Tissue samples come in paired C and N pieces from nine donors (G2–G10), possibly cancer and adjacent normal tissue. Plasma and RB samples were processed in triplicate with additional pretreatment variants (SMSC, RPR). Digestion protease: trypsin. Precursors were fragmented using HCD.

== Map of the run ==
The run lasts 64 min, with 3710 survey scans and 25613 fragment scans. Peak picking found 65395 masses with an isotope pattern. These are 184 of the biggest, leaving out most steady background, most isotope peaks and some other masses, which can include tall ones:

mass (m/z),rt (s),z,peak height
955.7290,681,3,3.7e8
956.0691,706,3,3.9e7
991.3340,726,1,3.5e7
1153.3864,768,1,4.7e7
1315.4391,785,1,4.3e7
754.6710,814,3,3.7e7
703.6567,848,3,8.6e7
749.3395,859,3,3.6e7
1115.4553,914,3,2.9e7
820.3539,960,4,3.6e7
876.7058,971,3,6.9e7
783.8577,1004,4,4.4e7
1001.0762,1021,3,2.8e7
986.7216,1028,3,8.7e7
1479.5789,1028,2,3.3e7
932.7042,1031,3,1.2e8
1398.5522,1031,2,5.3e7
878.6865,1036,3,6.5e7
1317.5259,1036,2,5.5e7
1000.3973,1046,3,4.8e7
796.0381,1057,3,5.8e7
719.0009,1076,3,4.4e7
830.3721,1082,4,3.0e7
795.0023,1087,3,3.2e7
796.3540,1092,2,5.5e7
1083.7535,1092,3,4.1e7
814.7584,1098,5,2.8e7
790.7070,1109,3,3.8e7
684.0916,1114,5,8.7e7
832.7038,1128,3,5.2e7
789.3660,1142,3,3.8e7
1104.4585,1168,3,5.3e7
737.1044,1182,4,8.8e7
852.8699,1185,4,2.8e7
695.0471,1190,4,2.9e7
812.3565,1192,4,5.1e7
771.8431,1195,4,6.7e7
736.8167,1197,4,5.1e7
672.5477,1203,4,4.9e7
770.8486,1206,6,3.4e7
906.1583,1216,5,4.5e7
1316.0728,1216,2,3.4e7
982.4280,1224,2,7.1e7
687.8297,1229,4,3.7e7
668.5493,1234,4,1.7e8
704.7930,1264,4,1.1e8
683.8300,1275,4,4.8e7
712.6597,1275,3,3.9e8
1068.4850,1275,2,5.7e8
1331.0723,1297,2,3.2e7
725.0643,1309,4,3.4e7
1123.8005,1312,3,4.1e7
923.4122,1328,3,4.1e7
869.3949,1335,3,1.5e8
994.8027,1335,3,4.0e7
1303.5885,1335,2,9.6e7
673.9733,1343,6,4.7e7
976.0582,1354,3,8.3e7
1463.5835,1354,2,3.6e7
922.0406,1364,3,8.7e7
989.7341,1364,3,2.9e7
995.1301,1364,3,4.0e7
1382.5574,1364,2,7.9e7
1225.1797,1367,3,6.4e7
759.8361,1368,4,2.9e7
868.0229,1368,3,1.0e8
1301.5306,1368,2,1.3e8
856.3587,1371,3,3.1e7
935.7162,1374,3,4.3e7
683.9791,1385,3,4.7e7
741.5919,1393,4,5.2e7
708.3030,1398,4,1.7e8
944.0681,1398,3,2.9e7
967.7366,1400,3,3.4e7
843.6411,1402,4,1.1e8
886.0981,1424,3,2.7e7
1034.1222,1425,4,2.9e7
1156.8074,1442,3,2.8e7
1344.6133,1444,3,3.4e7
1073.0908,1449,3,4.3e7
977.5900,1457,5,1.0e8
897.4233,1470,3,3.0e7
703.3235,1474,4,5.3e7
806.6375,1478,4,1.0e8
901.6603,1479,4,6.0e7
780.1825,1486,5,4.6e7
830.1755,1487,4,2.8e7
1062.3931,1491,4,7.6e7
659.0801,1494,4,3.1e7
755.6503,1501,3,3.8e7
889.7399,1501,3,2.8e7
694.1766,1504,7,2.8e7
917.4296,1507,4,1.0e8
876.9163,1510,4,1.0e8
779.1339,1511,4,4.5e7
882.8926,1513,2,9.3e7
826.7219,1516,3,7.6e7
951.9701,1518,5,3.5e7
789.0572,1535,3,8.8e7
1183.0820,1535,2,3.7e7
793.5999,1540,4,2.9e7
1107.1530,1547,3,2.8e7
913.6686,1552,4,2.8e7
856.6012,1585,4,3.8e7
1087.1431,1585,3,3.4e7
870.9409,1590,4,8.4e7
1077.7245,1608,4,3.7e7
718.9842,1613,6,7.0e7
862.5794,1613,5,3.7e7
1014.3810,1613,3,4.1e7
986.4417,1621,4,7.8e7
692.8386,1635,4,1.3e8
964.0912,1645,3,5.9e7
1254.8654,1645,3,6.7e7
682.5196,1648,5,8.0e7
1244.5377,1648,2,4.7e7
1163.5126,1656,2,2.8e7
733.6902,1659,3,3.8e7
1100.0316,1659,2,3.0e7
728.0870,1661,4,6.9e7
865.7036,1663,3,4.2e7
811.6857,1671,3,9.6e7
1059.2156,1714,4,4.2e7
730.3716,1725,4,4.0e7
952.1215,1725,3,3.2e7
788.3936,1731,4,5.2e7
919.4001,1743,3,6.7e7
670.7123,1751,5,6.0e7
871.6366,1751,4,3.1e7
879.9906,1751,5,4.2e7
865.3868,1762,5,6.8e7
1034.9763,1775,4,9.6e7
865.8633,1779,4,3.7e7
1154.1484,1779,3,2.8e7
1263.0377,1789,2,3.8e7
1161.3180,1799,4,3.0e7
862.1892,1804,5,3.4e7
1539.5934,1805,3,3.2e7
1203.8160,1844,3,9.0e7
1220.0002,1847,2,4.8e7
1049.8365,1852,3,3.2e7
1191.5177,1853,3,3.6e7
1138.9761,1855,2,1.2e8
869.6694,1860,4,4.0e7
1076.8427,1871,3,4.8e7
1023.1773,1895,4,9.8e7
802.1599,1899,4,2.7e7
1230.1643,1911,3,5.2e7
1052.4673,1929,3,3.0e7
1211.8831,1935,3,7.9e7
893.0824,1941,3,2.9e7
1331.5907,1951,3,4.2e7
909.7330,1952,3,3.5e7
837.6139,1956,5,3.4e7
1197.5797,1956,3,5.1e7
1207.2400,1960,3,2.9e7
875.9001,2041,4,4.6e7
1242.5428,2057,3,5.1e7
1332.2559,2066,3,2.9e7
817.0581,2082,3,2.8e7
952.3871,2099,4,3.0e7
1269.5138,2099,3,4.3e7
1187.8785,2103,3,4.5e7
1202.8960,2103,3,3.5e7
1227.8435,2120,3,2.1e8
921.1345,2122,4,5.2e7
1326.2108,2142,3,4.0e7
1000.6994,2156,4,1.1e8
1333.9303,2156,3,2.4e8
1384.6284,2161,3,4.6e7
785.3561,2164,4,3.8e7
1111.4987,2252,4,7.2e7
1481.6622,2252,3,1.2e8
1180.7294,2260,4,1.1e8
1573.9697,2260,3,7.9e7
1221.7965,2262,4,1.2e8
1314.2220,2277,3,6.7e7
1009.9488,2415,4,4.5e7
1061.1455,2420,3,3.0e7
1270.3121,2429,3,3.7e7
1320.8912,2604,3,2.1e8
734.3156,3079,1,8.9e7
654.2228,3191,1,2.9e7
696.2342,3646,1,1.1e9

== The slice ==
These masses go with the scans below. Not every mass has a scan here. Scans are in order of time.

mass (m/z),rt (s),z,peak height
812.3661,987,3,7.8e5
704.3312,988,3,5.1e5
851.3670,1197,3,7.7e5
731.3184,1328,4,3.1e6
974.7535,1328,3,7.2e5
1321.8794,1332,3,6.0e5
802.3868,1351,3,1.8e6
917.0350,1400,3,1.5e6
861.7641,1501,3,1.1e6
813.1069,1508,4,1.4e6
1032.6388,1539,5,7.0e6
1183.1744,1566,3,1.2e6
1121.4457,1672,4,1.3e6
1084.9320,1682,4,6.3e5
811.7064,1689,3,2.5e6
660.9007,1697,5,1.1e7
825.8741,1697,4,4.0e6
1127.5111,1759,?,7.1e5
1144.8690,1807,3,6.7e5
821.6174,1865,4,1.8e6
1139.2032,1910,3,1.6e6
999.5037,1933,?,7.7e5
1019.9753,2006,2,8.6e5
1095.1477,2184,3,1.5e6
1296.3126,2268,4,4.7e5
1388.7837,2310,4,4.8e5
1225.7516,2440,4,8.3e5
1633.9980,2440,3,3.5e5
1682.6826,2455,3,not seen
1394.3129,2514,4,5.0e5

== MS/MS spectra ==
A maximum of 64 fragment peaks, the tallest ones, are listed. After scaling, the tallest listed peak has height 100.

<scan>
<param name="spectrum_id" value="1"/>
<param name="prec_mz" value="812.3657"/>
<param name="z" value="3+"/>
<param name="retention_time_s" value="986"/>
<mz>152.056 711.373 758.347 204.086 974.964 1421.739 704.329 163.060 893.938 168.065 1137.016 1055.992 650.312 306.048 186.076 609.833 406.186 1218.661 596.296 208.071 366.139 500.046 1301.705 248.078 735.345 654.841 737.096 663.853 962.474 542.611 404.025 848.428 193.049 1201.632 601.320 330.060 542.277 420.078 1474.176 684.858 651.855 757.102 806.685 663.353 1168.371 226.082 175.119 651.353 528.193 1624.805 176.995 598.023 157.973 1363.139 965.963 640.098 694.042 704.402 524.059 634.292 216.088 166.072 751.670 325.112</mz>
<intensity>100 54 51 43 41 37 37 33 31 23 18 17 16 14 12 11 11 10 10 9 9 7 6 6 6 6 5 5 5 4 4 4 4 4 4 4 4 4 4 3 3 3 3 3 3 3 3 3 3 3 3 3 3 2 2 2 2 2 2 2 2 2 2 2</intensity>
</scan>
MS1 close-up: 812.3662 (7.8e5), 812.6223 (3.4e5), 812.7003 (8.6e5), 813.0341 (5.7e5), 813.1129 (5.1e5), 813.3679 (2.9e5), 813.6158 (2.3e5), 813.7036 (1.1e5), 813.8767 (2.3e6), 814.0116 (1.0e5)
Leading candidate: KKN[Glycan:HexNAc2Hex5]ITLDC[Carbamidomethyl]AR 0.90
Marked peaks:
* 168.07 = oxonium HexNAc-2H2O
* 175.12 = y1
* 186.08 = oxonium HexNAc-H2O
* 204.09 = oxonium HexNAc
* 366.14 = oxonium HexHexNAc
* 406.19 = y3
* 528.19 = oxonium Hex2HexNAc
* 542.28 = Y2+++
* 542.61 = Y2+++ iso1
* 596.30 = Y3+++
* 609.83 = Y0++
* 634.29 = y5
* 650.31 = Y4+++
* 704.33 = Y5+++
* 711.37 = Y1++
* 735.35 = y6
* 848.43 = y7
* 893.94 = Y3++
* 962.47 = y8
* 974.96 = Y4++
* 1055.99 = Y5++
* 1218.66 = Y0
* 1421.74 = Y1
* 1624.81 = Y2

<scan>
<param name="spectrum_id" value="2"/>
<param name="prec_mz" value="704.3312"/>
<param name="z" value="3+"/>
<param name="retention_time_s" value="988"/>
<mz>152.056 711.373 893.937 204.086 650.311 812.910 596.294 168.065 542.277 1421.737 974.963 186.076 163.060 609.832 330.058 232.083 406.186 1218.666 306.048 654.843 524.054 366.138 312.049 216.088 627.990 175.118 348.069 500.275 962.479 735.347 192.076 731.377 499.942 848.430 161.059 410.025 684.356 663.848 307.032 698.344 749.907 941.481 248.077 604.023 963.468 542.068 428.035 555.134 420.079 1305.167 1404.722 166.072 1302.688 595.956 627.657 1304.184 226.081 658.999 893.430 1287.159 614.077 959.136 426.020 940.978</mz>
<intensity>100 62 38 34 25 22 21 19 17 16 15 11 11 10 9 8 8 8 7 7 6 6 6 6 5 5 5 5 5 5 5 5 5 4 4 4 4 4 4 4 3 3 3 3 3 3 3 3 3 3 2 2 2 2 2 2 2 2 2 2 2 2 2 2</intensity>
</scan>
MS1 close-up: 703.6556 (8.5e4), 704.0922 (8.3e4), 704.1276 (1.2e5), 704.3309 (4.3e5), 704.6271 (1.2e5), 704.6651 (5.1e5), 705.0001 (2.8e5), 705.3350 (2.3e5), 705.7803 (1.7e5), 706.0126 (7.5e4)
Leading candidate: KKN[Glycan:HexNAc2Hex3]ITLDC[Carbamidomethyl]AR 0.90
Marked peaks:
* 168.07 = oxonium HexNAc-2H2O
* 175.12 = y1
* 186.08 = oxonium HexNAc-H2O
* 204.09 = oxonium HexNAc
* 366.14 = oxonium HexHexNAc
* 406.19 = y3
* 542.28 = Y2+++
* 596.29 = Y3+++
* 609.83 = Y0++
* 650.31 = Y4+++
* 711.37 = Y1++
* 735.35 = y6
* 812.91 = Y2++
* 848.43 = y7
* 893.94 = Y3++
* 962.48 = y8
* 974.96 = Y4++
* 1218.67 = Y0
* 1421.74 = Y1

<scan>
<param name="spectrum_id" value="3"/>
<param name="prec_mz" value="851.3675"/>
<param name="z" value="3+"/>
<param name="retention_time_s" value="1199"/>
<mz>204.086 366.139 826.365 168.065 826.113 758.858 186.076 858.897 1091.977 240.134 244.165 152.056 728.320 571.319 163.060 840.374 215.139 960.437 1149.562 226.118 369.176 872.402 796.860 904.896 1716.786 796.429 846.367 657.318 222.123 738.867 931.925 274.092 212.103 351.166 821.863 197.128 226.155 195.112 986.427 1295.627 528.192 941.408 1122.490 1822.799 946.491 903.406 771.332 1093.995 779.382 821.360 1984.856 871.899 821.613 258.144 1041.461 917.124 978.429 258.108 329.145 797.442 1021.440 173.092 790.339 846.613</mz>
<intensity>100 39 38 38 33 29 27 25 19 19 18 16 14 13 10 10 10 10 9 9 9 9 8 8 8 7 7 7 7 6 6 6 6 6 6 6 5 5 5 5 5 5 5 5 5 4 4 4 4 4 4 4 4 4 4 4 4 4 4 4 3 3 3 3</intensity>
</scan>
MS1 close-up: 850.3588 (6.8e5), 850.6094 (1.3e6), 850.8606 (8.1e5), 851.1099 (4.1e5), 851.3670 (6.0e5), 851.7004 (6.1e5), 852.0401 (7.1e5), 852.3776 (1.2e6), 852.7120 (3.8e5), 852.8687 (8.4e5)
Leading candidate: no confident match

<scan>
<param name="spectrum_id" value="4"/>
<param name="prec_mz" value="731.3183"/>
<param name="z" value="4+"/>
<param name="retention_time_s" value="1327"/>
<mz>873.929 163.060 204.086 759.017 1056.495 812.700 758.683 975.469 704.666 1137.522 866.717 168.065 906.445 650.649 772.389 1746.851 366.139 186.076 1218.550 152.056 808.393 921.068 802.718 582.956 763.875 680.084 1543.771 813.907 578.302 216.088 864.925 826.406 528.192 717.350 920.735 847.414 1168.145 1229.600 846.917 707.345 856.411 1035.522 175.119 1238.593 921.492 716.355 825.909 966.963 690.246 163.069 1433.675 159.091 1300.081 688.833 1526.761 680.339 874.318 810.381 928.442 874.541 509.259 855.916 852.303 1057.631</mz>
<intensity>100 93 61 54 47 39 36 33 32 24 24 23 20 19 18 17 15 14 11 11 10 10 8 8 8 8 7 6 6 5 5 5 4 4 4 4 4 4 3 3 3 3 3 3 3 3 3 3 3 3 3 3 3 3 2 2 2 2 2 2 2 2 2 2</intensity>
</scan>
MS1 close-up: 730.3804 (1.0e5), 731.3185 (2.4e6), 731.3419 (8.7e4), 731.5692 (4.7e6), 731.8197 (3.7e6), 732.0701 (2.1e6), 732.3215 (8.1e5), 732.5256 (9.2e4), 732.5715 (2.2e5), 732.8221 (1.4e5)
Leading candidate: KWGHN[Glycan:HexNAc2Hex6]ITEFQQR 0.90
Marked peaks:
* 159.09 = imm. W
* 168.07 = oxonium HexNAc-2H2O
* 175.12 = y1
* 186.08 = oxonium HexNAc-H2O
* 204.09 = oxonium HexNAc
* 366.14 = oxonium HexHexNAc
* 509.26 = b4
* 528.19 = oxonium Hex2HexNAc
* 578.30 = y4
* 582.96 = Y1+++
* 650.65 = Y2+++
* 704.67 = Y3+++
* 707.35 = y5
* 758.68 = Y4+++
* 759.02 = Y4+++ iso1
* 772.39 = Y0++
* 808.39 = y6
* 812.70 = Y5+++
* 873.93 = Y1++
* 975.47 = Y2++
* 1035.52 = y8
* 1056.50 = Y3++
* 1137.52 = Y4++
* 1218.55 = Y5++
* 1229.60 = y10
* 1543.77 = Y0
* 1746.85 = Y1

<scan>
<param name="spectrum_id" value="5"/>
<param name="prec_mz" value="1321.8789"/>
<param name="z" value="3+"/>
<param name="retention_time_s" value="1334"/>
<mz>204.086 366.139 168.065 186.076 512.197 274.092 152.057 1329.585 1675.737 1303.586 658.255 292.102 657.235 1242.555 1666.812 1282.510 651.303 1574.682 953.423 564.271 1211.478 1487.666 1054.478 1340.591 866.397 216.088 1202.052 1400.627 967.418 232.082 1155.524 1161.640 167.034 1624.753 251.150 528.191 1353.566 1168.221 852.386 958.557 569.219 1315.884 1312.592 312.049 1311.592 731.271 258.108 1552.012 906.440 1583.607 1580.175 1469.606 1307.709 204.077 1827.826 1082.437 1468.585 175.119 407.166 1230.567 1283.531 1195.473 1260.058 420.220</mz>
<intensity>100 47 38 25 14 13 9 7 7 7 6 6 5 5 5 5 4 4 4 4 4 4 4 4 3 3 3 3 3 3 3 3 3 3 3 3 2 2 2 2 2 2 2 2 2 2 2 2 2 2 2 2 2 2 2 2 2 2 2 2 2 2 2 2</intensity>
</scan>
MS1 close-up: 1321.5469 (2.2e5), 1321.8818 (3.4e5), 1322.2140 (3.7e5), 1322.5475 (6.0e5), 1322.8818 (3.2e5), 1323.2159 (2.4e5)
Leading candidate: LHSAEQDADDEAADDTDDTSSVTSSASSTTSSQSGSGTSR 0.99
Marked peaks:
* 175.12 = y1
* 251.15 = b2
* 258.11 = int(AAD)
* 420.22 = y4
* 564.27 = y6
* 651.30 = y7
* 852.39 = b8
* 866.40 = y9
* 953.42 = y10
* 967.42 = b9
* 1054.48 = y11
* 1082.44 = b10
* 1155.52 = y12
* 1195.47 = b23++
* 1211.48 = b11
* 1242.56 = y13
* 1282.51 = b12
* 1311.59 = y14-H2O
* 1312.59 = y14-H2O iso1
* 1315.88 = prec-H2O+++
* 1329.59 = y14
* 1353.57 = b13
* 1400.63 = y15
* 1468.59 = b14
* 1487.67 = y16
* 1574.68 = y17
* 1583.61 = b15
* 1675.74 = y18

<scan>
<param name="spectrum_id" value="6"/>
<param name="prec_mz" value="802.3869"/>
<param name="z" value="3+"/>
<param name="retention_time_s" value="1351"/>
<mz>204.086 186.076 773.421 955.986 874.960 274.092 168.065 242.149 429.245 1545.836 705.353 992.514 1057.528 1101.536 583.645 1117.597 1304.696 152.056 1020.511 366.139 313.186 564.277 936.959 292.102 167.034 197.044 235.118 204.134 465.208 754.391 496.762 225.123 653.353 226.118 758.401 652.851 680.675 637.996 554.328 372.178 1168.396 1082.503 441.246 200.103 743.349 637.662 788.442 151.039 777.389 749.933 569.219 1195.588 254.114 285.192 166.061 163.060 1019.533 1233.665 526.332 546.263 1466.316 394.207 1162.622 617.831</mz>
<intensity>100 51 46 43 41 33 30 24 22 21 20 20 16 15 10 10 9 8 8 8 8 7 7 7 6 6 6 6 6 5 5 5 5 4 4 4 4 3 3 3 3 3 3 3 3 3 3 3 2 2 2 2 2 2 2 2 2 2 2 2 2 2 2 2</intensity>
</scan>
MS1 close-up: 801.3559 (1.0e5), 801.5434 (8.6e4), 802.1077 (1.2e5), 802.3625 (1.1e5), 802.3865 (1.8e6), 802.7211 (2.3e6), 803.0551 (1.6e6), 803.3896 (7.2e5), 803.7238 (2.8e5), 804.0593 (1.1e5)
Leading candidate: LQAAGLPHT[Glycan:O-HexNAc2Hex1NeuAc1]EVPQGK 0.90
Marked peaks:
* 168.07 = oxonium HexNAc-2H2O
* 186.08 = oxonium HexNAc-H2O
* 200.10 = int(QA)
* 204.09 = oxonium HexNAc
* 204.13 = y2
* 225.12 = b2-NH3
* 226.12 = int(PQ)
* 235.12 = int(PH)
* 242.15 = b2
* 274.09 = oxonium NeuAc-H2O
* 285.19 = a3
* 292.10 = oxonium NeuAc
* 313.19 = b3
* 366.14 = oxonium HexHexNAc
* 429.25 = y4
* 441.25 = b5
* 465.21 = int(PHTE)
* 496.76 = y9++
* 526.33 = a6
* 554.33 = b6
* 564.28 = int(PHTEV)
* 583.65 = Y1+++
* 652.85 = y13++
* 653.35 = y13++ iso1
* 758.40 = y7
* 773.42 = Y0++
* 788.44 = b8
* 874.96 = Y1++
* 992.51 = y9
* 1117.60 = b11
* 1162.62 = y11
* 1233.67 = y12
* 1304.70 = y13
* 1545.84 = Y0

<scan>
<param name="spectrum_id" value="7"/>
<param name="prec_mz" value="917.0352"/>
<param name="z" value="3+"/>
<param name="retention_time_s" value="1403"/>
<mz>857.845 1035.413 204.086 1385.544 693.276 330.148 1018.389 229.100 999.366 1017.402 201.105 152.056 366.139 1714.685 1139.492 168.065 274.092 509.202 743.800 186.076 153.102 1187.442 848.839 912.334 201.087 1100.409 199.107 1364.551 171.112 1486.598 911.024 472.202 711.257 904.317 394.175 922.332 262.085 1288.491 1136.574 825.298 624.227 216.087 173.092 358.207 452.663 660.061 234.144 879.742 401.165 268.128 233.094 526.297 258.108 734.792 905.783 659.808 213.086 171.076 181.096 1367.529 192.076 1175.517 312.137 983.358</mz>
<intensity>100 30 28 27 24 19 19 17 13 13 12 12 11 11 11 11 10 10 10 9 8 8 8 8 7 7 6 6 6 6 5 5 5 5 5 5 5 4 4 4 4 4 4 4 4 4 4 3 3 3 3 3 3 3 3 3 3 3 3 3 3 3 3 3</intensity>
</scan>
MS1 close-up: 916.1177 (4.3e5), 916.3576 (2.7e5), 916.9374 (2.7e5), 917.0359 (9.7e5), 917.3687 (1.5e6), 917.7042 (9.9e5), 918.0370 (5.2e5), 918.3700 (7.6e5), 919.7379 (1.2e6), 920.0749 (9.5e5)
Leading candidate: TC[Carbamidomethyl]SGNSNNSIPMTPTSTSSNSDDC[Carbamidomethyl]SK 0.99
Marked peaks:
* 171.11 = int(TP-CO)
* 181.10 = int(TP-H2O)
* 199.11 = int(TP)
* 201.11 = int(PM-CO)
* 229.10 = int(PM)
* 233.09 = int(MT)
* 234.14 = y2
* 262.09 = b2
* 312.14 = int(PMT-H2O)
* 330.15 = int(PMT)
* 394.18 = y3
* 509.20 = y4
* 624.23 = y5
* 693.28 = y13++
* 711.26 = y6
* 734.79 = y14-H2O++
* 743.80 = y14++
* 825.30 = y7
* 848.84 = y16-H2O++
* 857.85 = y16++
* 904.32 = b9-H2O
* 911.02 = prec-H2O+++
* 912.33 = y8
* 922.33 = b9
* 999.37 = y9
* 1017.40 = b10-H2O
* 1018.39 = b10-NH3
* 1035.41 = b10
* 1100.41 = y10
* 1187.44 = y11
* 1288.49 = y12
* 1364.55 = b13
* 1367.53 = y13-H2O
* 1385.54 = y13
* 1486.60 = y14
* 1714.69 = y16

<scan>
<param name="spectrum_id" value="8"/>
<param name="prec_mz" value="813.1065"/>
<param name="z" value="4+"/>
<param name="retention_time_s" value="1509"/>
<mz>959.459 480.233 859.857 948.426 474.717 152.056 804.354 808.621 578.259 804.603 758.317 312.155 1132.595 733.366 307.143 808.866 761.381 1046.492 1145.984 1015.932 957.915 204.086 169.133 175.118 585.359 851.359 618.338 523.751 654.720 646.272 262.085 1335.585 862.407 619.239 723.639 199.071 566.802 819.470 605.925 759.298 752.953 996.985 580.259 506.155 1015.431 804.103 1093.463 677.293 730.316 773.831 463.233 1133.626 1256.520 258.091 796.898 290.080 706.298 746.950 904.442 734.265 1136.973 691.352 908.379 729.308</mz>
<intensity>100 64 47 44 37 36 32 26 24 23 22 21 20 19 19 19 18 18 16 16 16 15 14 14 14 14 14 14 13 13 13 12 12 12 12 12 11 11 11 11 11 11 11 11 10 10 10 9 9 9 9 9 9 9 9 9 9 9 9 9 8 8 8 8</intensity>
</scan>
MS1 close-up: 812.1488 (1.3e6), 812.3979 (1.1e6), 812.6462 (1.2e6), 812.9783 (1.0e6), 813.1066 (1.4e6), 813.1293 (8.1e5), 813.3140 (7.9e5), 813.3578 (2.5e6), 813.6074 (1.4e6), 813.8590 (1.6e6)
Leading candidate: GDGGRHPGDEAANGPASGDPVDSSSPEDAC[Carbamidomethyl]IVR 0.90
Marked peaks:
* 175.12 = y1
* 312.16 = int(DPV)
* 480.23 = y8++
* 523.75 = y9++
* 580.26 = b6
* 605.93 = b20+++
* 618.34 = y5
* 646.27 = b14++
* 677.29 = b22+++
* 706.30 = b23+++
* 730.32 = b16++
* 733.37 = y6
* 773.83 = b17++
* 859.86 = b19++
* 862.41 = y7
* 908.38 = b20++
* 957.92 = b21++
* 959.46 = y8
* 1015.43 = b22++
* 1015.93 = b22++ iso1
* 1046.49 = y9
* 1093.46 = b24-H2O++
* 1136.97 = b25-H2O++
* 1145.98 = b25++
* 1335.59 = y12

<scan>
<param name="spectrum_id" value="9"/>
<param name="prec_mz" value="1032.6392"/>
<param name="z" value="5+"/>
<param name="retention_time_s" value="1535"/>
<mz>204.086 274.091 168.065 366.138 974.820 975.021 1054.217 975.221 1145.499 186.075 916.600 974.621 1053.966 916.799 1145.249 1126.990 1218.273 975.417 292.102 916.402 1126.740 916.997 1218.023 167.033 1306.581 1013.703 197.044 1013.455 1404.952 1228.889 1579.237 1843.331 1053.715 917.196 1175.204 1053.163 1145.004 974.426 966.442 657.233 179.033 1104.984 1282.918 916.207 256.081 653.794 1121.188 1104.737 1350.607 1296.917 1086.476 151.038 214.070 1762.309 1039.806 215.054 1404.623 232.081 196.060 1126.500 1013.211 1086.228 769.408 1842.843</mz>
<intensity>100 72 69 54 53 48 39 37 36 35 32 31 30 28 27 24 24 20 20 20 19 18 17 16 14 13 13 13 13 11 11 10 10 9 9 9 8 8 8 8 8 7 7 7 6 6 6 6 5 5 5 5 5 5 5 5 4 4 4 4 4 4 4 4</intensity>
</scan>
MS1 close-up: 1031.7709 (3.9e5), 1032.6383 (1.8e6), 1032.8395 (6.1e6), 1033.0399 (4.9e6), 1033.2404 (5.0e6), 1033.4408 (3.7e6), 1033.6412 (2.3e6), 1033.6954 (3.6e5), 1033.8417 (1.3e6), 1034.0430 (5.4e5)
Leading candidate: unidentified

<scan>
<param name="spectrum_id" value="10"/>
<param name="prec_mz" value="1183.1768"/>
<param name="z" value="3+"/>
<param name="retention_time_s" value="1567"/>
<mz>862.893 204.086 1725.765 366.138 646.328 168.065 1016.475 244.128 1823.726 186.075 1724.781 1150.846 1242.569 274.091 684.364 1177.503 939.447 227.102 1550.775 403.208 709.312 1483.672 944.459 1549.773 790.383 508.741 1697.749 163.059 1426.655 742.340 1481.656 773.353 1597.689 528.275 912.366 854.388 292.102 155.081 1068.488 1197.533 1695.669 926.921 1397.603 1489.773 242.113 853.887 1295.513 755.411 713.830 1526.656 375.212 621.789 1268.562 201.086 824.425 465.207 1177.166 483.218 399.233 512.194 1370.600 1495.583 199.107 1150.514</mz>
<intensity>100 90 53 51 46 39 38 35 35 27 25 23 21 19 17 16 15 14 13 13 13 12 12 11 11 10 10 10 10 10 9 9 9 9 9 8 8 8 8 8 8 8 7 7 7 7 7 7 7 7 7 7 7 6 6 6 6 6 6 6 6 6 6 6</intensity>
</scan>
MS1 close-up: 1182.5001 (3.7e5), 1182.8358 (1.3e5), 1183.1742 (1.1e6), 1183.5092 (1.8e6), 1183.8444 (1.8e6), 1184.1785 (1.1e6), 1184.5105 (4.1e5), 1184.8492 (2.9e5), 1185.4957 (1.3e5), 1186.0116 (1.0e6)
Leading candidate: RLEEGVAS[Phospho]DEEAEEAQPGSGPSPEPEGSPPAHPQ 0.99
Marked peaks:
* 155.08 = int(PG)
* 201.09 = int(EA)
* 227.10 = y2-NH3
* 242.11 = int(PGS)
* 244.13 = y2
* 399.23 = b3
* 403.21 = int(PPAH)
* 483.22 = int(PGSGPS)
* 508.74 = y10++
* 528.28 = b4
* 621.79 = y12++
* 646.33 = y6
* 684.36 = b6
* 713.83 = y14++
* 742.34 = y15++
* 773.35 = y8-NH3
* 790.38 = y8
* 824.43 = b8-H3PO4
* 853.89 = y18-H2O++
* 854.39 = y18-NH3++
* 862.89 = y18++
* 912.37 = b16++
* 926.92 = y19++
* 939.45 = b9-H3PO4
* 1016.48 = y10
* 1068.49 = b10-H3PO4
* 1150.51 = prec-H3PO4+++
* 1177.17 = prec-H2O+++
* 1177.50 = prec-NH3+++
* 1197.53 = b11-H3PO4
* 1242.57 = y12
* 1268.56 = b12-H3PO4
* 1295.51 = b11
* 1397.60 = b13-H3PO4
* 1426.66 = y14
* 1483.67 = y15
* 1495.58 = b13
* 1526.66 = b14-H3PO4
* 1597.69 = b15-H3PO4
* 1695.67 = b15
* 1724.78 = y18
* 1823.73 = b16

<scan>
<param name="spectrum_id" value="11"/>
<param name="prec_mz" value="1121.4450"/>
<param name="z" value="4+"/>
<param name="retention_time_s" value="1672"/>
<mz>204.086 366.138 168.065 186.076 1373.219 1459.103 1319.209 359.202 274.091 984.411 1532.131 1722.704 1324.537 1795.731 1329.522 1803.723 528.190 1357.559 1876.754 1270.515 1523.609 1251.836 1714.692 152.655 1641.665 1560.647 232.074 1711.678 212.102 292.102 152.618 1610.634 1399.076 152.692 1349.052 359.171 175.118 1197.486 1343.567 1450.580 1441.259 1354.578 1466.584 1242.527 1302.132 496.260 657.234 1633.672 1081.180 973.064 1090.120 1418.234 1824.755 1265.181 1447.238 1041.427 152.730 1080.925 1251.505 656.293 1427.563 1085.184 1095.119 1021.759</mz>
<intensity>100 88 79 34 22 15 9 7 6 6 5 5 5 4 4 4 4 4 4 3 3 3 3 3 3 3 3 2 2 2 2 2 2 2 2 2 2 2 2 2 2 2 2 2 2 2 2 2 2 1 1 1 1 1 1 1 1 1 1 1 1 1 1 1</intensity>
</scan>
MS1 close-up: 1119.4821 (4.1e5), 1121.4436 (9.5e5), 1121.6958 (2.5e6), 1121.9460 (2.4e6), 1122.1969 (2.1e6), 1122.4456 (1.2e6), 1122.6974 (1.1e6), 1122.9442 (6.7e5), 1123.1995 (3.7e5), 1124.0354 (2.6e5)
Leading candidate: C[Carbamidomethyl]APNFWNLTSGHGC[Carbamidomethyl]QPC[Carbamidomethyl]AC[Carbamidomethyl]HPSR with an N-glycan of about 1769 Da, composition not settled 0.90
Marked peaks:
* 168.07 = oxonium HexNAc-2H2O
* 175.12 = y1
* 186.08 = oxonium HexNAc-H2O
* 204.09 = oxonium HexNAc
* 212.10 = int(PN)
* 232.07 = b2
* 359.17 = int(PNF)
* 359.20 = y3
* 366.14 = oxonium HexHexNAc
* 496.26 = y4
* 528.19 = oxonium Hex2HexNAc
* 656.29 = y5
* 973.06 = Y1+++
* 984.41 = y8
* 1021.76 = Y1+Fuc+++
* 1270.52 = b22++
* 1329.52 = y11
* 1357.56 = Y0++
* 1459.10 = Y1++
* 1466.58 = y12
* 1523.61 = y13
* 1532.13 = Y1+Fuc++
* 1560.65 = Y2++
* 1610.63 = y14
* 1633.67 = Y2+Fuc++
* 1641.67 = Y3++
* 1711.68 = y15
* 1722.70 = Y4++
* 1803.72 = Y5++
* 1824.76 = y16

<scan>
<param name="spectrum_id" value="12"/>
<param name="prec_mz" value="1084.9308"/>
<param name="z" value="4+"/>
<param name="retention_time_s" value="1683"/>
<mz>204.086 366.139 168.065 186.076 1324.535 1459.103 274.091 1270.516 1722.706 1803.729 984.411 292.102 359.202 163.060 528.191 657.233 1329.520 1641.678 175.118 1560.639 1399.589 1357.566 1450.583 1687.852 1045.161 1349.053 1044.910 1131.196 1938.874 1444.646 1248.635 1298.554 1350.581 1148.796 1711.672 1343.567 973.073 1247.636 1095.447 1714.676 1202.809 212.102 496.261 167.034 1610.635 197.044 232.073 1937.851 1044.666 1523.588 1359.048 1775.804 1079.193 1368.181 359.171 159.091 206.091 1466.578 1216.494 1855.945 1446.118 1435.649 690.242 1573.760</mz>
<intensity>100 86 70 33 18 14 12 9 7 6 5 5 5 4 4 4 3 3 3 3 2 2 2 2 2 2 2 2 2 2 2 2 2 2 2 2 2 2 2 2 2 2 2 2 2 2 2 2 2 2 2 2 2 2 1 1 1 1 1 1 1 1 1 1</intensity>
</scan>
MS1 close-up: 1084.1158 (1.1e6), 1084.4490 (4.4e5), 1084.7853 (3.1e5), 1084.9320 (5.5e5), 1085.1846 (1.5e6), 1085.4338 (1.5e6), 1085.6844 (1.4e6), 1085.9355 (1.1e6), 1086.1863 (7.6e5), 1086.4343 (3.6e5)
Leading candidate: C[Carbamidomethyl]APNFWNLTSGHGC[Carbamidomethyl]QPC[Carbamidomethyl]AC[Carbamidomethyl]HPSR, glycosylated (about 1623 Da of glycan, composition uncertain) 0.90
Marked peaks:
* 159.09 = imm. W
* 168.07 = oxonium HexNAc-2H2O
* 175.12 = y1
* 186.08 = oxonium HexNAc-H2O
* 204.09 = oxonium HexNAc
* 212.10 = int(PN)
* 232.07 = b2
* 359.17 = int(PNF)
* 359.20 = y3
* 366.14 = oxonium HexHexNAc
* 496.26 = y4
* 528.19 = oxonium Hex2HexNAc
* 973.07 = Y1+++
* 984.41 = y8
* 1095.45 = y9-NH3
* 1148.80 = Y4+++
* 1202.81 = Y5+++
* 1270.52 = b22++
* 1329.52 = y11
* 1357.57 = Y0++
* 1459.10 = Y1++
* 1466.58 = y12
* 1523.59 = y13
* 1560.64 = Y2++
* 1610.64 = y14
* 1641.68 = Y3++
* 1711.67 = y15
* 1803.73 = Y5++

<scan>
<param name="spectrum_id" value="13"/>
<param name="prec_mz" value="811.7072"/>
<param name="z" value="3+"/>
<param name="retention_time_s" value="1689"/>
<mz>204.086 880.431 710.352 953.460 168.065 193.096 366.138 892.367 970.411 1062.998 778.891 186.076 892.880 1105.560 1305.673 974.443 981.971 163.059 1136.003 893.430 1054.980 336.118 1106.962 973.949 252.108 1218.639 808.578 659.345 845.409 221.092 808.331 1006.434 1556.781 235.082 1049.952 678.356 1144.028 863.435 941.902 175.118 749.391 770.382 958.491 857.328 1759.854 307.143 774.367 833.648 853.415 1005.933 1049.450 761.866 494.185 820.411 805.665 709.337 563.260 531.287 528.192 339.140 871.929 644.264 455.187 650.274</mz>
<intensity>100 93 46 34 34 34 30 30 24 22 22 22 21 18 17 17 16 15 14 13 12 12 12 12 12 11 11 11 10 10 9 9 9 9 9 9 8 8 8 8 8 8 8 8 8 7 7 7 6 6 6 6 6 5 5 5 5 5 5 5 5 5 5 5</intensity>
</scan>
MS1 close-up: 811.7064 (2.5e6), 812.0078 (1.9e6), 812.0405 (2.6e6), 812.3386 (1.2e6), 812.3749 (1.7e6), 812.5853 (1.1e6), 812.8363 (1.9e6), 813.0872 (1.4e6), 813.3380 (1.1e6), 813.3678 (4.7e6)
Leading candidate: N[Glycan:HexNAc2Hex2Fuc1]HSIFLADINQER 0.90
Marked peaks:
* 168.07 = oxonium HexNAc-2H2O
* 175.12 = y1
* 186.08 = oxonium HexNAc-H2O
* 204.09 = oxonium HexNAc
* 235.08 = b2-NH3
* 252.11 = b2
* 339.14 = b3
* 366.14 = oxonium HexHexNAc
* 528.19 = oxonium Hex2HexNAc
* 659.35 = y5
* 774.37 = y6
* 778.89 = Y0++
* 845.41 = y7
* 880.43 = b8-H2O
* 953.46 = Y1+Fuc++
* 958.49 = y8
* 981.97 = Y2++
* 1063.00 = Y3++
* 1105.56 = y9
* 1144.03 = Y4++
* 1218.64 = y10
* 1305.67 = y11
* 1556.78 = Y0
* 1759.85 = Y1

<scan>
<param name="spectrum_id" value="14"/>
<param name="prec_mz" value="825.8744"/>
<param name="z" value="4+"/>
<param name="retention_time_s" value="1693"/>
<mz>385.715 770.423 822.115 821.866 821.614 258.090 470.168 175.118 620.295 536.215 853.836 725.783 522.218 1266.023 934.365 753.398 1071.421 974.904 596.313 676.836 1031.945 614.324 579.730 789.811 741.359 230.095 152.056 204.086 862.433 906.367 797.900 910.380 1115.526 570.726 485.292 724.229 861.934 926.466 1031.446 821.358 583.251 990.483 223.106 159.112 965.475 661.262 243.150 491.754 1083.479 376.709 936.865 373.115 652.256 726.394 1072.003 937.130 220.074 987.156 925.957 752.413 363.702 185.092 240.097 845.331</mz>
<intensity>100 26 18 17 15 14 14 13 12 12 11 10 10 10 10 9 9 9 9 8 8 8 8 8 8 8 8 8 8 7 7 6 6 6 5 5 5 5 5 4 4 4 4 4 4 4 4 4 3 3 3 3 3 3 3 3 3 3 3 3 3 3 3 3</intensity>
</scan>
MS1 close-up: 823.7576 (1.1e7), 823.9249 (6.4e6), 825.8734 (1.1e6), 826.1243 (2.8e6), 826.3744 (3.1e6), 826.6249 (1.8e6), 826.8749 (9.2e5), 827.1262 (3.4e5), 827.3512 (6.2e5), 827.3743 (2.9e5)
Leading candidate: C[Carbamidomethyl]SC[Carbamidomethyl]C[Carbamidomethyl]RPLHSYEQQLELPC[Carbamidomethyl]PDPSTPGRR 0.99
Marked peaks:
* 175.12 = y1
* 185.09 = int(PS)
* 220.07 = a2
* 230.10 = int(PC[Carbamidomethyl]-CO)
* 243.15 = y4++
* 258.09 = int(PC[Carbamidomethyl])
* 373.12 = int(C[Carbamidomethyl]PD)
* 376.71 = y7-H2O++
* 385.72 = y7++
* 470.17 = int(PC[Carbamidomethyl]PD)
* 485.29 = y4
* 491.75 = y9++
* 536.22 = b8++
* 570.73 = b9-H2O++
* 579.73 = b9++
* 596.31 = int(PSTPGR)
* 620.30 = y11++
* 652.26 = b10-H2O++
* 661.26 = b10++
* 676.84 = y12++
* 724.23 = b5
* 725.78 = b11++
* 741.36 = y13++
* 752.41 = y7-H2O
* 753.40 = y7-NH3
* 770.42 = y7
* 789.81 = b12++
* 797.90 = y14++
* 821.61 = prec-NH3++++
* 821.87 = prec-NH3++++ iso1
* 822.12 = prec-NH3++++ iso2
* 845.33 = b13-NH3++
* 853.84 = b13++
* 861.93 = y15++
* 862.43 = y15++ iso1
* 906.37 = a7
* 910.38 = b14++
* 925.96 = y16++
* 926.47 = y16++ iso1
* 934.37 = b7
* 965.48 = y9-NH3
* 974.90 = b15++
* 990.48 = y17++
* 1031.45 = b16++
* 1031.95 = b16++ iso1
* 1071.42 = b8
* 1072.00 = y18++
* 1115.53 = y19++
* 1266.02 = b20++

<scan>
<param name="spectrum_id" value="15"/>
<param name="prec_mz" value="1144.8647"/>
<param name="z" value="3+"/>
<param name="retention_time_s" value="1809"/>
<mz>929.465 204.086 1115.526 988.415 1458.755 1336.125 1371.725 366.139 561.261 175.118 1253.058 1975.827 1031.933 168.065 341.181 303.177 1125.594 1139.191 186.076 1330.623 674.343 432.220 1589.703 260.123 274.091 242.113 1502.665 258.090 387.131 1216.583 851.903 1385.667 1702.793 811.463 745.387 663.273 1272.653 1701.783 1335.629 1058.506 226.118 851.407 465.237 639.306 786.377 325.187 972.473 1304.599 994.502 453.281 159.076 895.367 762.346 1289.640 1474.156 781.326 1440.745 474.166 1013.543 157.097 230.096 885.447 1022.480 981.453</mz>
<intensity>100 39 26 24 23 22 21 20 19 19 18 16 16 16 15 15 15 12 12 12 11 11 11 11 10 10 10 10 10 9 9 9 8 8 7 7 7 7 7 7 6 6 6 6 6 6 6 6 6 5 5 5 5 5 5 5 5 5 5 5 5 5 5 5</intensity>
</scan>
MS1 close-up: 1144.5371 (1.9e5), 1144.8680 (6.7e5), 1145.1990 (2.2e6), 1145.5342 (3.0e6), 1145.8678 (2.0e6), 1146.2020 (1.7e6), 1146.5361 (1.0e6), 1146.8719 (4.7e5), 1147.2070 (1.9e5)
Leading candidate: SSM[Oxidation]QNVVPIGEGDSVDVPQDSESQLQ[Deamidated]EQEKR 0.15; SSM[Oxidation]QNVVPIGEGDSVDVPQDSESQ[Deamidated]LQEQEKR 0.15; SSM[Oxidation]QNVVPIGEGDSVDVPQDSESQLQEQ[Deamidated]EKR 0.10; SSM[Oxidation]QNVVPIGEGDSVDVPQ[Deamidated]DSESQLQEQEKR 0.10; none of these 0.50
Same sequence; the site is what is uncertain.
Marked peaks for the first candidate:
* 175.12 = y1
* 663.27 = b6
* 762.35 = b7
* 851.90 = y14++
* 972.47 = b9
* 1139.19 = prec-NH3+++
* 1336.13 = y24++
* 1385.67 = y25++
* 1702.79 = y14

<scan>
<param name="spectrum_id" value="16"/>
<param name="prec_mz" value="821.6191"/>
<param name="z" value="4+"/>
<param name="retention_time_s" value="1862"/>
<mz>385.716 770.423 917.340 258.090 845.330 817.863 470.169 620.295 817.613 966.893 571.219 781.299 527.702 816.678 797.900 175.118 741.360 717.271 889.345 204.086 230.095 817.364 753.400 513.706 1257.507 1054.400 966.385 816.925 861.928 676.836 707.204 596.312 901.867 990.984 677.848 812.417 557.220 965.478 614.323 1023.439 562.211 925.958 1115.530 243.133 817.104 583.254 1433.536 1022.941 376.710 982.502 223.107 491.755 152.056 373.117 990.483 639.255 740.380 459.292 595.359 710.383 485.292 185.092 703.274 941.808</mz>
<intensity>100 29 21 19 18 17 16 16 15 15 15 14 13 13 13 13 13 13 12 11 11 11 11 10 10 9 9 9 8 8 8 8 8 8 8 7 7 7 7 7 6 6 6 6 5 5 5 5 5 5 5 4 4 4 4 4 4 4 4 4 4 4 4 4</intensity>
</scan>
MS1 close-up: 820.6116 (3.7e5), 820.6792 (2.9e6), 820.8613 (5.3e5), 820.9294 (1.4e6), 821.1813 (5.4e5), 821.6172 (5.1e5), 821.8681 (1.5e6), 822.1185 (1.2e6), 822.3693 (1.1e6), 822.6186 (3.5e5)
Relative to scan 14, the neutral mass is about 17.02 Da lighter. The peaks in common include that scan's y11++, y12++, y13++, y14++, y15++, y16++, y17++ and y19++. Moved by the same mass, divided by the ion's charge: that scan's b5 to 707.20, b7 to 917.34, b8 to 1054.40, b8++ to 527.70, b9++ to 571.22.
Leading candidate: C[Pyro-carbamidomethyl]SC[Carbamidomethyl]C[Carbamidomethyl]RPLHSYEQQLELPC[Carbamidomethyl]PDPSTPGRR 0.70; none of these 0.30
Marked peaks:
* 175.12 = y1
* 185.09 = int(PS)
* 230.10 = int(PC[Carbamidomethyl]-CO)
* 243.13 = int(LE)
* 258.09 = int(PC[Carbamidomethyl])
* 373.12 = int(C[Carbamidomethyl]PD)
* 376.71 = y7-H2O++
* 385.72 = y7++
* 470.17 = int(PC[Carbamidomethyl]PD)
* 485.29 = y4
* 491.76 = y9++
* 527.70 = b8++
* 562.21 = b9-H2O++
* 571.22 = b9++
* 596.31 = int(PSTPGR)
* 620.30 = y11++
* 676.84 = y12++
* 707.20 = b5
* 717.27 = b11++
* 741.36 = y13++
* 753.40 = y7-NH3
* 770.42 = y7
* 781.30 = b12++
* 797.90 = y14++
* 817.10 = prec-H2O++++
* 817.36 = prec-NH3++++
* 817.61 = prec-NH3++++ iso1
* 817.86 = prec-NH3++++ iso2
* 845.33 = b13++
* 861.93 = y15++
* 889.35 = a7
* 901.87 = b14++
* 917.34 = b7
* 925.96 = y16++
* 965.48 = y9-NH3
* 966.39 = b15++
* 966.89 = b15++ iso1
* 982.50 = y9
* 990.48 = y17++
* 990.98 = y17++ iso1
* 1022.94 = b16++
* 1023.44 = b16++ iso1
* 1054.40 = b8
* 1115.53 = y19++
* 1257.51 = b20++
* 1433.54 = b11

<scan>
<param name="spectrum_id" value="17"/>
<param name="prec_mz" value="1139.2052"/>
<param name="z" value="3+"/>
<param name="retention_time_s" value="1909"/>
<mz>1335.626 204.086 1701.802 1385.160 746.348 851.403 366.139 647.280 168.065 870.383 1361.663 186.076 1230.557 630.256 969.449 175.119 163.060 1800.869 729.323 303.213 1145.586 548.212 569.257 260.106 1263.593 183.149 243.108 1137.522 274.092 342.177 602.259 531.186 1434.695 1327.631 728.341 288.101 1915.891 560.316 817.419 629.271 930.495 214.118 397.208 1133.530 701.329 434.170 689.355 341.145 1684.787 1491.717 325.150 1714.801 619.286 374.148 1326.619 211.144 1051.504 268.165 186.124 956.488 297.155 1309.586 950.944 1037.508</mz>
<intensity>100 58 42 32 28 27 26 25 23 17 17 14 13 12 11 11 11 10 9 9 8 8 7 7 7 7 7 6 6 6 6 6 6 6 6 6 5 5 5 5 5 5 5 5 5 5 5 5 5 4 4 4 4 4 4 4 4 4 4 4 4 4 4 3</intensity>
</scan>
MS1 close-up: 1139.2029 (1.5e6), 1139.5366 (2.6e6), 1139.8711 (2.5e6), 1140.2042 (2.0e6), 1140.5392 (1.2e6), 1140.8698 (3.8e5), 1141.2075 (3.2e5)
Leading candidate: SSMQNVVPIGEGDSVDVPQDSESQLQEQEKR 0.99
Marked peaks:
* 175.12 = y1
* 183.15 = int(PI-CO)
* 186.12 = int(NV-CO)
* 211.14 = int(PI)
* 214.12 = int(NV)
* 243.11 = int(QN)
* 260.11 = int(MQ)
* 268.17 = int(PIG)
* 288.10 = b3-H2O
* 303.21 = y2
* 341.15 = int(PQD)
* 342.18 = int(QNV)
* 374.15 = int(MQN)
* 397.21 = int(PIGE)
* 434.17 = b4
* 531.19 = b5-NH3
* 548.21 = b5
* 560.32 = y4
* 569.26 = int(PIGEGD)
* 619.29 = a6
* 629.27 = b6-H2O
* 630.26 = b6-NH3
* 647.28 = b6
* 689.36 = y5
* 728.34 = b7-H2O
* 729.32 = b7-NH3
* 746.35 = b7
* 817.42 = y6
* 851.40 = y14++
* 930.50 = y7
* 956.49 = b9
* 1051.50 = y18++
* 1133.53 = prec-NH3+++
* 1137.52 = y20++
* 1145.59 = y9
* 1230.56 = y22++
* 1326.62 = y24-H2O++
* 1335.63 = y24++
* 1361.66 = y11
* 1385.16 = y25++
* 1434.70 = y26++
* 1491.72 = y27++
* 1684.79 = y14-NH3
* 1701.80 = y14
* 1714.80 = b17
* 1800.87 = y15
* 1915.89 = y16

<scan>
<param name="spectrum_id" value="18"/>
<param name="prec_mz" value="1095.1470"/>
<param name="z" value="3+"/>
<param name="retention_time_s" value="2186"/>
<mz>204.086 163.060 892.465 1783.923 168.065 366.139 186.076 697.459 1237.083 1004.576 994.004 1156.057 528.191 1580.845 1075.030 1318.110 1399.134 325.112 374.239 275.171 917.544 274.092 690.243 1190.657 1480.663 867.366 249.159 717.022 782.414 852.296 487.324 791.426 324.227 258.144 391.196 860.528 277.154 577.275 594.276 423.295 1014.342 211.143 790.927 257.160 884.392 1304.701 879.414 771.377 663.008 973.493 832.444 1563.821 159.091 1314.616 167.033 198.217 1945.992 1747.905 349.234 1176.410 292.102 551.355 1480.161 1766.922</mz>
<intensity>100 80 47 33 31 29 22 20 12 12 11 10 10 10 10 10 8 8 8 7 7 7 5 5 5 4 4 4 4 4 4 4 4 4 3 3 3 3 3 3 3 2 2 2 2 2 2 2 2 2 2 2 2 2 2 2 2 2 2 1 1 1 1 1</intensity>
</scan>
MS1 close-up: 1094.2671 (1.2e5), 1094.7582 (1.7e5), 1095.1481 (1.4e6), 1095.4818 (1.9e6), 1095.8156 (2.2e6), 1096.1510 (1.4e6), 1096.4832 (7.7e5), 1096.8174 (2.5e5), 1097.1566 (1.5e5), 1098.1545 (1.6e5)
Leading candidate: IYNWSGYPLLVQK, glycosylated (about 1703 Da of glycan, composition uncertain) 0.90
Marked peaks:
* 159.09 = imm. W
* 168.07 = oxonium HexNAc-2H2O
* 186.08 = oxonium HexNAc-H2O
* 204.09 = oxonium HexNAc
* 211.14 = int(PL)
* 249.16 = a2
* 257.16 = y2-H2O
* 258.14 = y2-NH3
* 275.17 = y2
* 277.15 = b2
* 324.23 = int(PLL)
* 349.23 = y6++
* 366.14 = oxonium HexHexNAc
* 374.24 = y3
* 391.20 = b3
* 423.30 = int(PLLV)
* 487.32 = y4
* 528.19 = oxonium Hex2HexNAc
* 551.36 = int(PLLVQ)
* 577.28 = b4
* 663.01 = Y2+++
* 697.46 = y6
* 717.02 = Y3+++
* 790.93 = Y0++
* 791.43 = Y0++ iso1
* 860.53 = y7
* 867.37 = b7-NH3
* 884.39 = b7
* 892.47 = Y1++
* 917.54 = y8
* 994.00 = Y2++
* 1004.58 = y9
* 1075.03 = Y3++
* 1156.06 = Y4++
* 1190.66 = y10
* 1237.08 = Y5++
* 1304.70 = y11
* 1580.85 = Y0
* 1783.92 = Y1

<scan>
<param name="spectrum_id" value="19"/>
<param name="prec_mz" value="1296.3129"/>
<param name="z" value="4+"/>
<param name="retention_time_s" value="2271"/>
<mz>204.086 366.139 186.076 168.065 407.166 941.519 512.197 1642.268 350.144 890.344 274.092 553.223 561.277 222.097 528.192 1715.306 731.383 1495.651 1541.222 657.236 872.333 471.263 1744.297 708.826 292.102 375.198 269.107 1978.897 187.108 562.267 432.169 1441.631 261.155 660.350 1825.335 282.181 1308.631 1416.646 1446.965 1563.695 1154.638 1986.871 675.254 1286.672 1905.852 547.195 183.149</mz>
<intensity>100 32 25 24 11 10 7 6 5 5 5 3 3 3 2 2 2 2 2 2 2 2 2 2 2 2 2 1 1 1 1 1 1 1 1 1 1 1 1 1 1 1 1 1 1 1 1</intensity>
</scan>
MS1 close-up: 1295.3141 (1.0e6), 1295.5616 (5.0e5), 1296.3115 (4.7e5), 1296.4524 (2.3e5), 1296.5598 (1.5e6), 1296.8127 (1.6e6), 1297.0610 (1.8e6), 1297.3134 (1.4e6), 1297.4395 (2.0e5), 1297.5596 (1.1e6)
Leading candidate: MHYDQSQPPYYN[Glycan:HexNAc5Hex4Fuc1NeuAc1]VTAMNVPIAVWNGGK picked at isotope +1 0.90
Marked peaks:
* 168.07 = oxonium HexNAc-2H2O
* 186.08 = oxonium HexNAc-H2O
* 187.11 = y2-NH3
* 204.09 = oxonium HexNAc
* 261.16 = y3
* 269.11 = b2
* 274.09 = oxonium NeuAc-H2O
* 282.18 = int(PIA)
* 292.10 = oxonium NeuAc
* 366.14 = oxonium HexHexNAc
* 375.20 = y4
* 432.17 = b3
* 471.26 = y9++
* 512.20 = oxonium HexHexNAcFuc
* 528.19 = oxonium Hex2HexNAc
* 547.20 = b4
* 561.28 = y5
* 657.24 = oxonium HexHexNAcNeuAc
* 660.35 = y6
* 675.25 = b5
* 731.38 = y7
* 872.33 = b7-H2O
* 890.34 = b7
* 941.52 = y9
* 1154.64 = y11
* 1642.27 = Y1++
* 1905.85 = Y4++
* 1986.87 = Y5++

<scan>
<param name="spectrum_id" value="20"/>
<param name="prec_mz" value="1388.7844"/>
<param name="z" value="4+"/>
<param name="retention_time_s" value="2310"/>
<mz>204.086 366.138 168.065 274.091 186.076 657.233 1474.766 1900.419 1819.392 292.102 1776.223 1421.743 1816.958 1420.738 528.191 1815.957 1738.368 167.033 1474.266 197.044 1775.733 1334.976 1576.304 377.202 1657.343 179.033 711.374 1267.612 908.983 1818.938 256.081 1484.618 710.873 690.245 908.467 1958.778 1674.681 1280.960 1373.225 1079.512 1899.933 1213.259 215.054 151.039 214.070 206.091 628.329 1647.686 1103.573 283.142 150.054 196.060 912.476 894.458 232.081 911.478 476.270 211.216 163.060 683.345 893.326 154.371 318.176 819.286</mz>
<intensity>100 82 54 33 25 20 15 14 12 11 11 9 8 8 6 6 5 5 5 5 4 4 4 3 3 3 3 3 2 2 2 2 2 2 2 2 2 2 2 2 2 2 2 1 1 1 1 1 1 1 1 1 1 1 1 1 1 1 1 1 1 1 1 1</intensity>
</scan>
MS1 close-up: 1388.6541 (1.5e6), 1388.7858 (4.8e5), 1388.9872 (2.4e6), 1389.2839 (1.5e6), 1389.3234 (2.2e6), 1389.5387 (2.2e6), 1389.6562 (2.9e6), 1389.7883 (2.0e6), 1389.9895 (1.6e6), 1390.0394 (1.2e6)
Leading candidate: no peptide assigned

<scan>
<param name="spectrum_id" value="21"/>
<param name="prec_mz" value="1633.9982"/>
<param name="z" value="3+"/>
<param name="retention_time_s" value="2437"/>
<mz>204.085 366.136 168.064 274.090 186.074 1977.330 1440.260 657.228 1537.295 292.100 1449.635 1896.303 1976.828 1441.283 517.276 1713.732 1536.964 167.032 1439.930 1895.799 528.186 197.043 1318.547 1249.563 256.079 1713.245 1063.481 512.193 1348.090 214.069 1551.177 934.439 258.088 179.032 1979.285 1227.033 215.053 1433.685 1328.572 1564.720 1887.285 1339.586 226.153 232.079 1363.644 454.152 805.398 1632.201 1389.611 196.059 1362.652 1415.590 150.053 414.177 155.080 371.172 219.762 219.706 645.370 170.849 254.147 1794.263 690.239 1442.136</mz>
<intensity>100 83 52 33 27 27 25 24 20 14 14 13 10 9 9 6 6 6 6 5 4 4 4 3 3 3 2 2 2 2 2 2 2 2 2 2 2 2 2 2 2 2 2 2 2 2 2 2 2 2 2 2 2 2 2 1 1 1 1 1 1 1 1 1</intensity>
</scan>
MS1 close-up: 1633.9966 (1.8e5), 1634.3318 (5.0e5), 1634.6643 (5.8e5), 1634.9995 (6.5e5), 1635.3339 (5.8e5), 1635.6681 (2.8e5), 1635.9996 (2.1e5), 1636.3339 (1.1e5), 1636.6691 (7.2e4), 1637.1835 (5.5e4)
Leading candidate: ELPGVC[Carbamidomethyl]NETMMALWEEC[Carbamidomethyl]KPC[Carbamidomethyl]LK with an N-glycan of about 2205 Da, composition not settled 0.90
Marked peaks:
* 155.08 = int(PG)
* 168.06 = oxonium HexNAc-2H2O
* 186.07 = oxonium HexNAc-H2O
* 204.09 = oxonium HexNAc
* 226.15 = int(KP)
* 254.15 = int(PGV)
* 258.09 = int(PC[Carbamidomethyl])
* 274.09 = oxonium NeuAc-H2O
* 292.10 = oxonium NeuAc
* 366.14 = oxonium HexHexNAc
* 371.17 = int(PC[Carbamidomethyl]L)
* 414.18 = int(PGVC[Carbamidomethyl])
* 517.28 = y4
* 528.19 = oxonium Hex2HexNAc
* 645.37 = y5
* 657.23 = oxonium HexHexNAcNeuAc
* 805.40 = y6
* 934.44 = y7
* 1063.48 = y8
* 1227.03 = y20++
* 1249.56 = y9
* 1348.09 = Y0++
* 1362.65 = y10
* 1363.64 = y10 iso1
* 1433.69 = y11
* 1449.64 = Y1++
* 1551.18 = Y2++
* 1564.72 = y12
* 1632.20 = Y3++
* 1794.26 = Y5++

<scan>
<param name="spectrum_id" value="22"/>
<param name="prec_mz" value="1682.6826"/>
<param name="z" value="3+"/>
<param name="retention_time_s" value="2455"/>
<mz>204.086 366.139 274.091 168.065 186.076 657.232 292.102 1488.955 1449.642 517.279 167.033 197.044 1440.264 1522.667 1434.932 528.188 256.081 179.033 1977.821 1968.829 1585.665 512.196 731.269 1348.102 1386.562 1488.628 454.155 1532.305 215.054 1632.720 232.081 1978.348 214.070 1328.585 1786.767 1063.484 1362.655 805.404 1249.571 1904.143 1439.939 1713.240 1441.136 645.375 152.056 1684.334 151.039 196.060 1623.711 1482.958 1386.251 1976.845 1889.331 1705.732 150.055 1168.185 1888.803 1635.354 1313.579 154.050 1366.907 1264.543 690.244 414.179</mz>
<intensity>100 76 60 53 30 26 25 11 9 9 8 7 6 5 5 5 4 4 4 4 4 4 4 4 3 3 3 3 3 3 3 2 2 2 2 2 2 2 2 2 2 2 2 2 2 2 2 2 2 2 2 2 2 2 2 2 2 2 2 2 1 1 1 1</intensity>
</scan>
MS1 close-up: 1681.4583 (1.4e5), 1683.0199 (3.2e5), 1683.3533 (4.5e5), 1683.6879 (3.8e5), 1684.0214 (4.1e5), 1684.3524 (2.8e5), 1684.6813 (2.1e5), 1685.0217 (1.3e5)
Leading candidate: ELPGVC[Carbamidomethyl]N[Glycan:HexNAc4Hex5Fuc1NeuAc2]ETMMALWEEC[Carbamidomethyl]KPC[Carbamidomethyl]LK 0.90
Marked peaks:
* 168.07 = oxonium HexNAc-2H2O
* 186.08 = oxonium HexNAc-H2O
* 204.09 = oxonium HexNAc
* 274.09 = oxonium NeuAc-H2O
* 292.10 = oxonium NeuAc
* 366.14 = oxonium HexHexNAc
* 414.18 = int(PGVC[Carbamidomethyl])
* 512.20 = oxonium HexHexNAcFuc
* 517.28 = y4
* 528.19 = oxonium Hex2HexNAc
* 645.38 = y5
* 657.23 = oxonium HexHexNAcNeuAc
* 805.40 = y6
* 1063.48 = y8
* 1249.57 = y9
* 1348.10 = Y0++
* 1362.66 = y10
* 1449.64 = Y1++
* 1522.67 = Y1+Fuc++
* 1632.72 = b14
* 1713.24 = Y4++

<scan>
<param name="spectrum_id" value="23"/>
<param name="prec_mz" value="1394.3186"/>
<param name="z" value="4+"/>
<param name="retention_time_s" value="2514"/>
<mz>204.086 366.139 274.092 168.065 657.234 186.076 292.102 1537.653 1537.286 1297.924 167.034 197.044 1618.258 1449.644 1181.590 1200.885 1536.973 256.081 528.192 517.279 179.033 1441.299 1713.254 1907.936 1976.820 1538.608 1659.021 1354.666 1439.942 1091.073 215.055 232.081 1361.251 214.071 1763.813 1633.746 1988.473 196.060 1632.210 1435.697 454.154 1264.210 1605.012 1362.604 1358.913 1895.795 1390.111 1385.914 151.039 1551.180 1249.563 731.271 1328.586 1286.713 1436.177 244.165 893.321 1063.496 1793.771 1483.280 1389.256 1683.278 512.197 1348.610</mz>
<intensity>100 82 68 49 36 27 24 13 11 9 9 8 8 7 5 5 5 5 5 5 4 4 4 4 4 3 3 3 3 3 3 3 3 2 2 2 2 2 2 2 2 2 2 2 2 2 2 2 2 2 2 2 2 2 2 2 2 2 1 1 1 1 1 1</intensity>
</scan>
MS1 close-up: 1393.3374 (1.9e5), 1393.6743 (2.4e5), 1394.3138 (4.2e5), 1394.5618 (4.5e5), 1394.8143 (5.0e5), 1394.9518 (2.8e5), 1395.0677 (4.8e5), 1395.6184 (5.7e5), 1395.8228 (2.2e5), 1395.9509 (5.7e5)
Leading candidate: none found

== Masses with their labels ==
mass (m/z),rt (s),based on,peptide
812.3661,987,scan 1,KKN[Glycan:HexNAc2Hex5]ITLDC[Carbamidomethyl]AR
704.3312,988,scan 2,KKN[Glycan:HexNAc2Hex3]ITLDC[Carbamidomethyl]AR
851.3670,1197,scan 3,unlabelled
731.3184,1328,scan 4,KWGHN[Glycan:HexNAc2Hex6]ITEFQQR
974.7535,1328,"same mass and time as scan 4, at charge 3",KWGHN[Glycan:HexNAc2Hex6]ITEFQQR
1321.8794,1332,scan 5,LHSAEQDADDEAADDTDDTSSVTSSASSTTSSQSGSGTSR
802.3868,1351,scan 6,LQAAGLPHT[Glycan:O-HexNAc2Hex1NeuAc1]EVPQGK
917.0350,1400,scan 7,TC[Carbamidomethyl]SGNSNNSIPMTPTSTSSNSDDC[Carbamidomethyl]SK
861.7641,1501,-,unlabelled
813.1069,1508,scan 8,GDGGRHPGDEAANGPASGDPVDSSSPEDAC[Carbamidomethyl]IVR
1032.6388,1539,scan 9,unlabelled
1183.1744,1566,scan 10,RLEEGVAS[Phospho]DEEAEEAQPGSGPSPEPEGSPPAHPQ
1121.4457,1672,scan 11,C[Carbamidomethyl]APNFWNLTSGHGC[Carbamidomethyl]QPC[Carbamidomethyl]AC[Carbamidomethyl]HPSR carrying about 1769 Da of N-glycan of unsettled composition
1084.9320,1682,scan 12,"C[Carbamidomethyl]APNFWNLTSGHGC[Carbamidomethyl]QPC[Carbamidomethyl]AC[Carbamidomethyl]HPSR, glycosylated (about 1623 Da of glycan, composition uncertain)"
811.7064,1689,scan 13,N[Glycan:HexNAc2Hex2Fuc1]HSIFLADINQER
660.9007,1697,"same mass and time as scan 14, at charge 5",C[Carbamidomethyl]SC[Carbamidomethyl]C[Carbamidomethyl]RPLHSYEQQLELPC[Carbamidomethyl]PDPSTPGRR
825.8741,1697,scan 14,C[Carbamidomethyl]SC[Carbamidomethyl]C[Carbamidomethyl]RPLHSYEQQLELPC[Carbamidomethyl]PDPSTPGRR
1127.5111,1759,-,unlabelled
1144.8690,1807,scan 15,SSM[Oxidation]QNVVPIGEGDSVDVPQDSESQLQ[Deamidated]EQEKR (only a guess)
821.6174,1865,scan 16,C[Pyro-carbamidomethyl]SC[Carbamidomethyl]C[Carbamidomethyl]RPLHSYEQQLELPC[Carbamidomethyl]PDPSTPGRR (uncertain)
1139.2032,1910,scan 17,SSMQNVVPIGEGDSVDVPQDSESQLQEQEKR
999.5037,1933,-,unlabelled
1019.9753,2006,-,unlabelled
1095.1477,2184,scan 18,IYNWSGYPLLVQK plus an N-glycan near 1703 Da; its composition is open
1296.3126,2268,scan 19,MHYDQSQPPYYN[Glycan:HexNAc5Hex4Fuc1NeuAc1]VTAMNVPIAVWNGGK picked at isotope +1
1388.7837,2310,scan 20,unlabelled
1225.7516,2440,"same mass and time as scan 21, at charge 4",ELPGVC[Carbamidomethyl]NETMMALWEEC[Carbamidomethyl]KPC[Carbamidomethyl]LK plus an N-glycan near 2205 Da; its composition is open
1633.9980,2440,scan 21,"ELPGVC[Carbamidomethyl]NETMMALWEEC[Carbamidomethyl]KPC[Carbamidomethyl]LK, glycosylated (about 2205 Da of glycan, composition uncertain)"
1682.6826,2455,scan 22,ELPGVC[Carbamidomethyl]N[Glycan:HexNAc4Hex5Fuc1NeuAc2]ETMMALWEEC[Carbamidomethyl]KPC[Carbamidomethyl]LK
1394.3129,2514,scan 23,unlabelled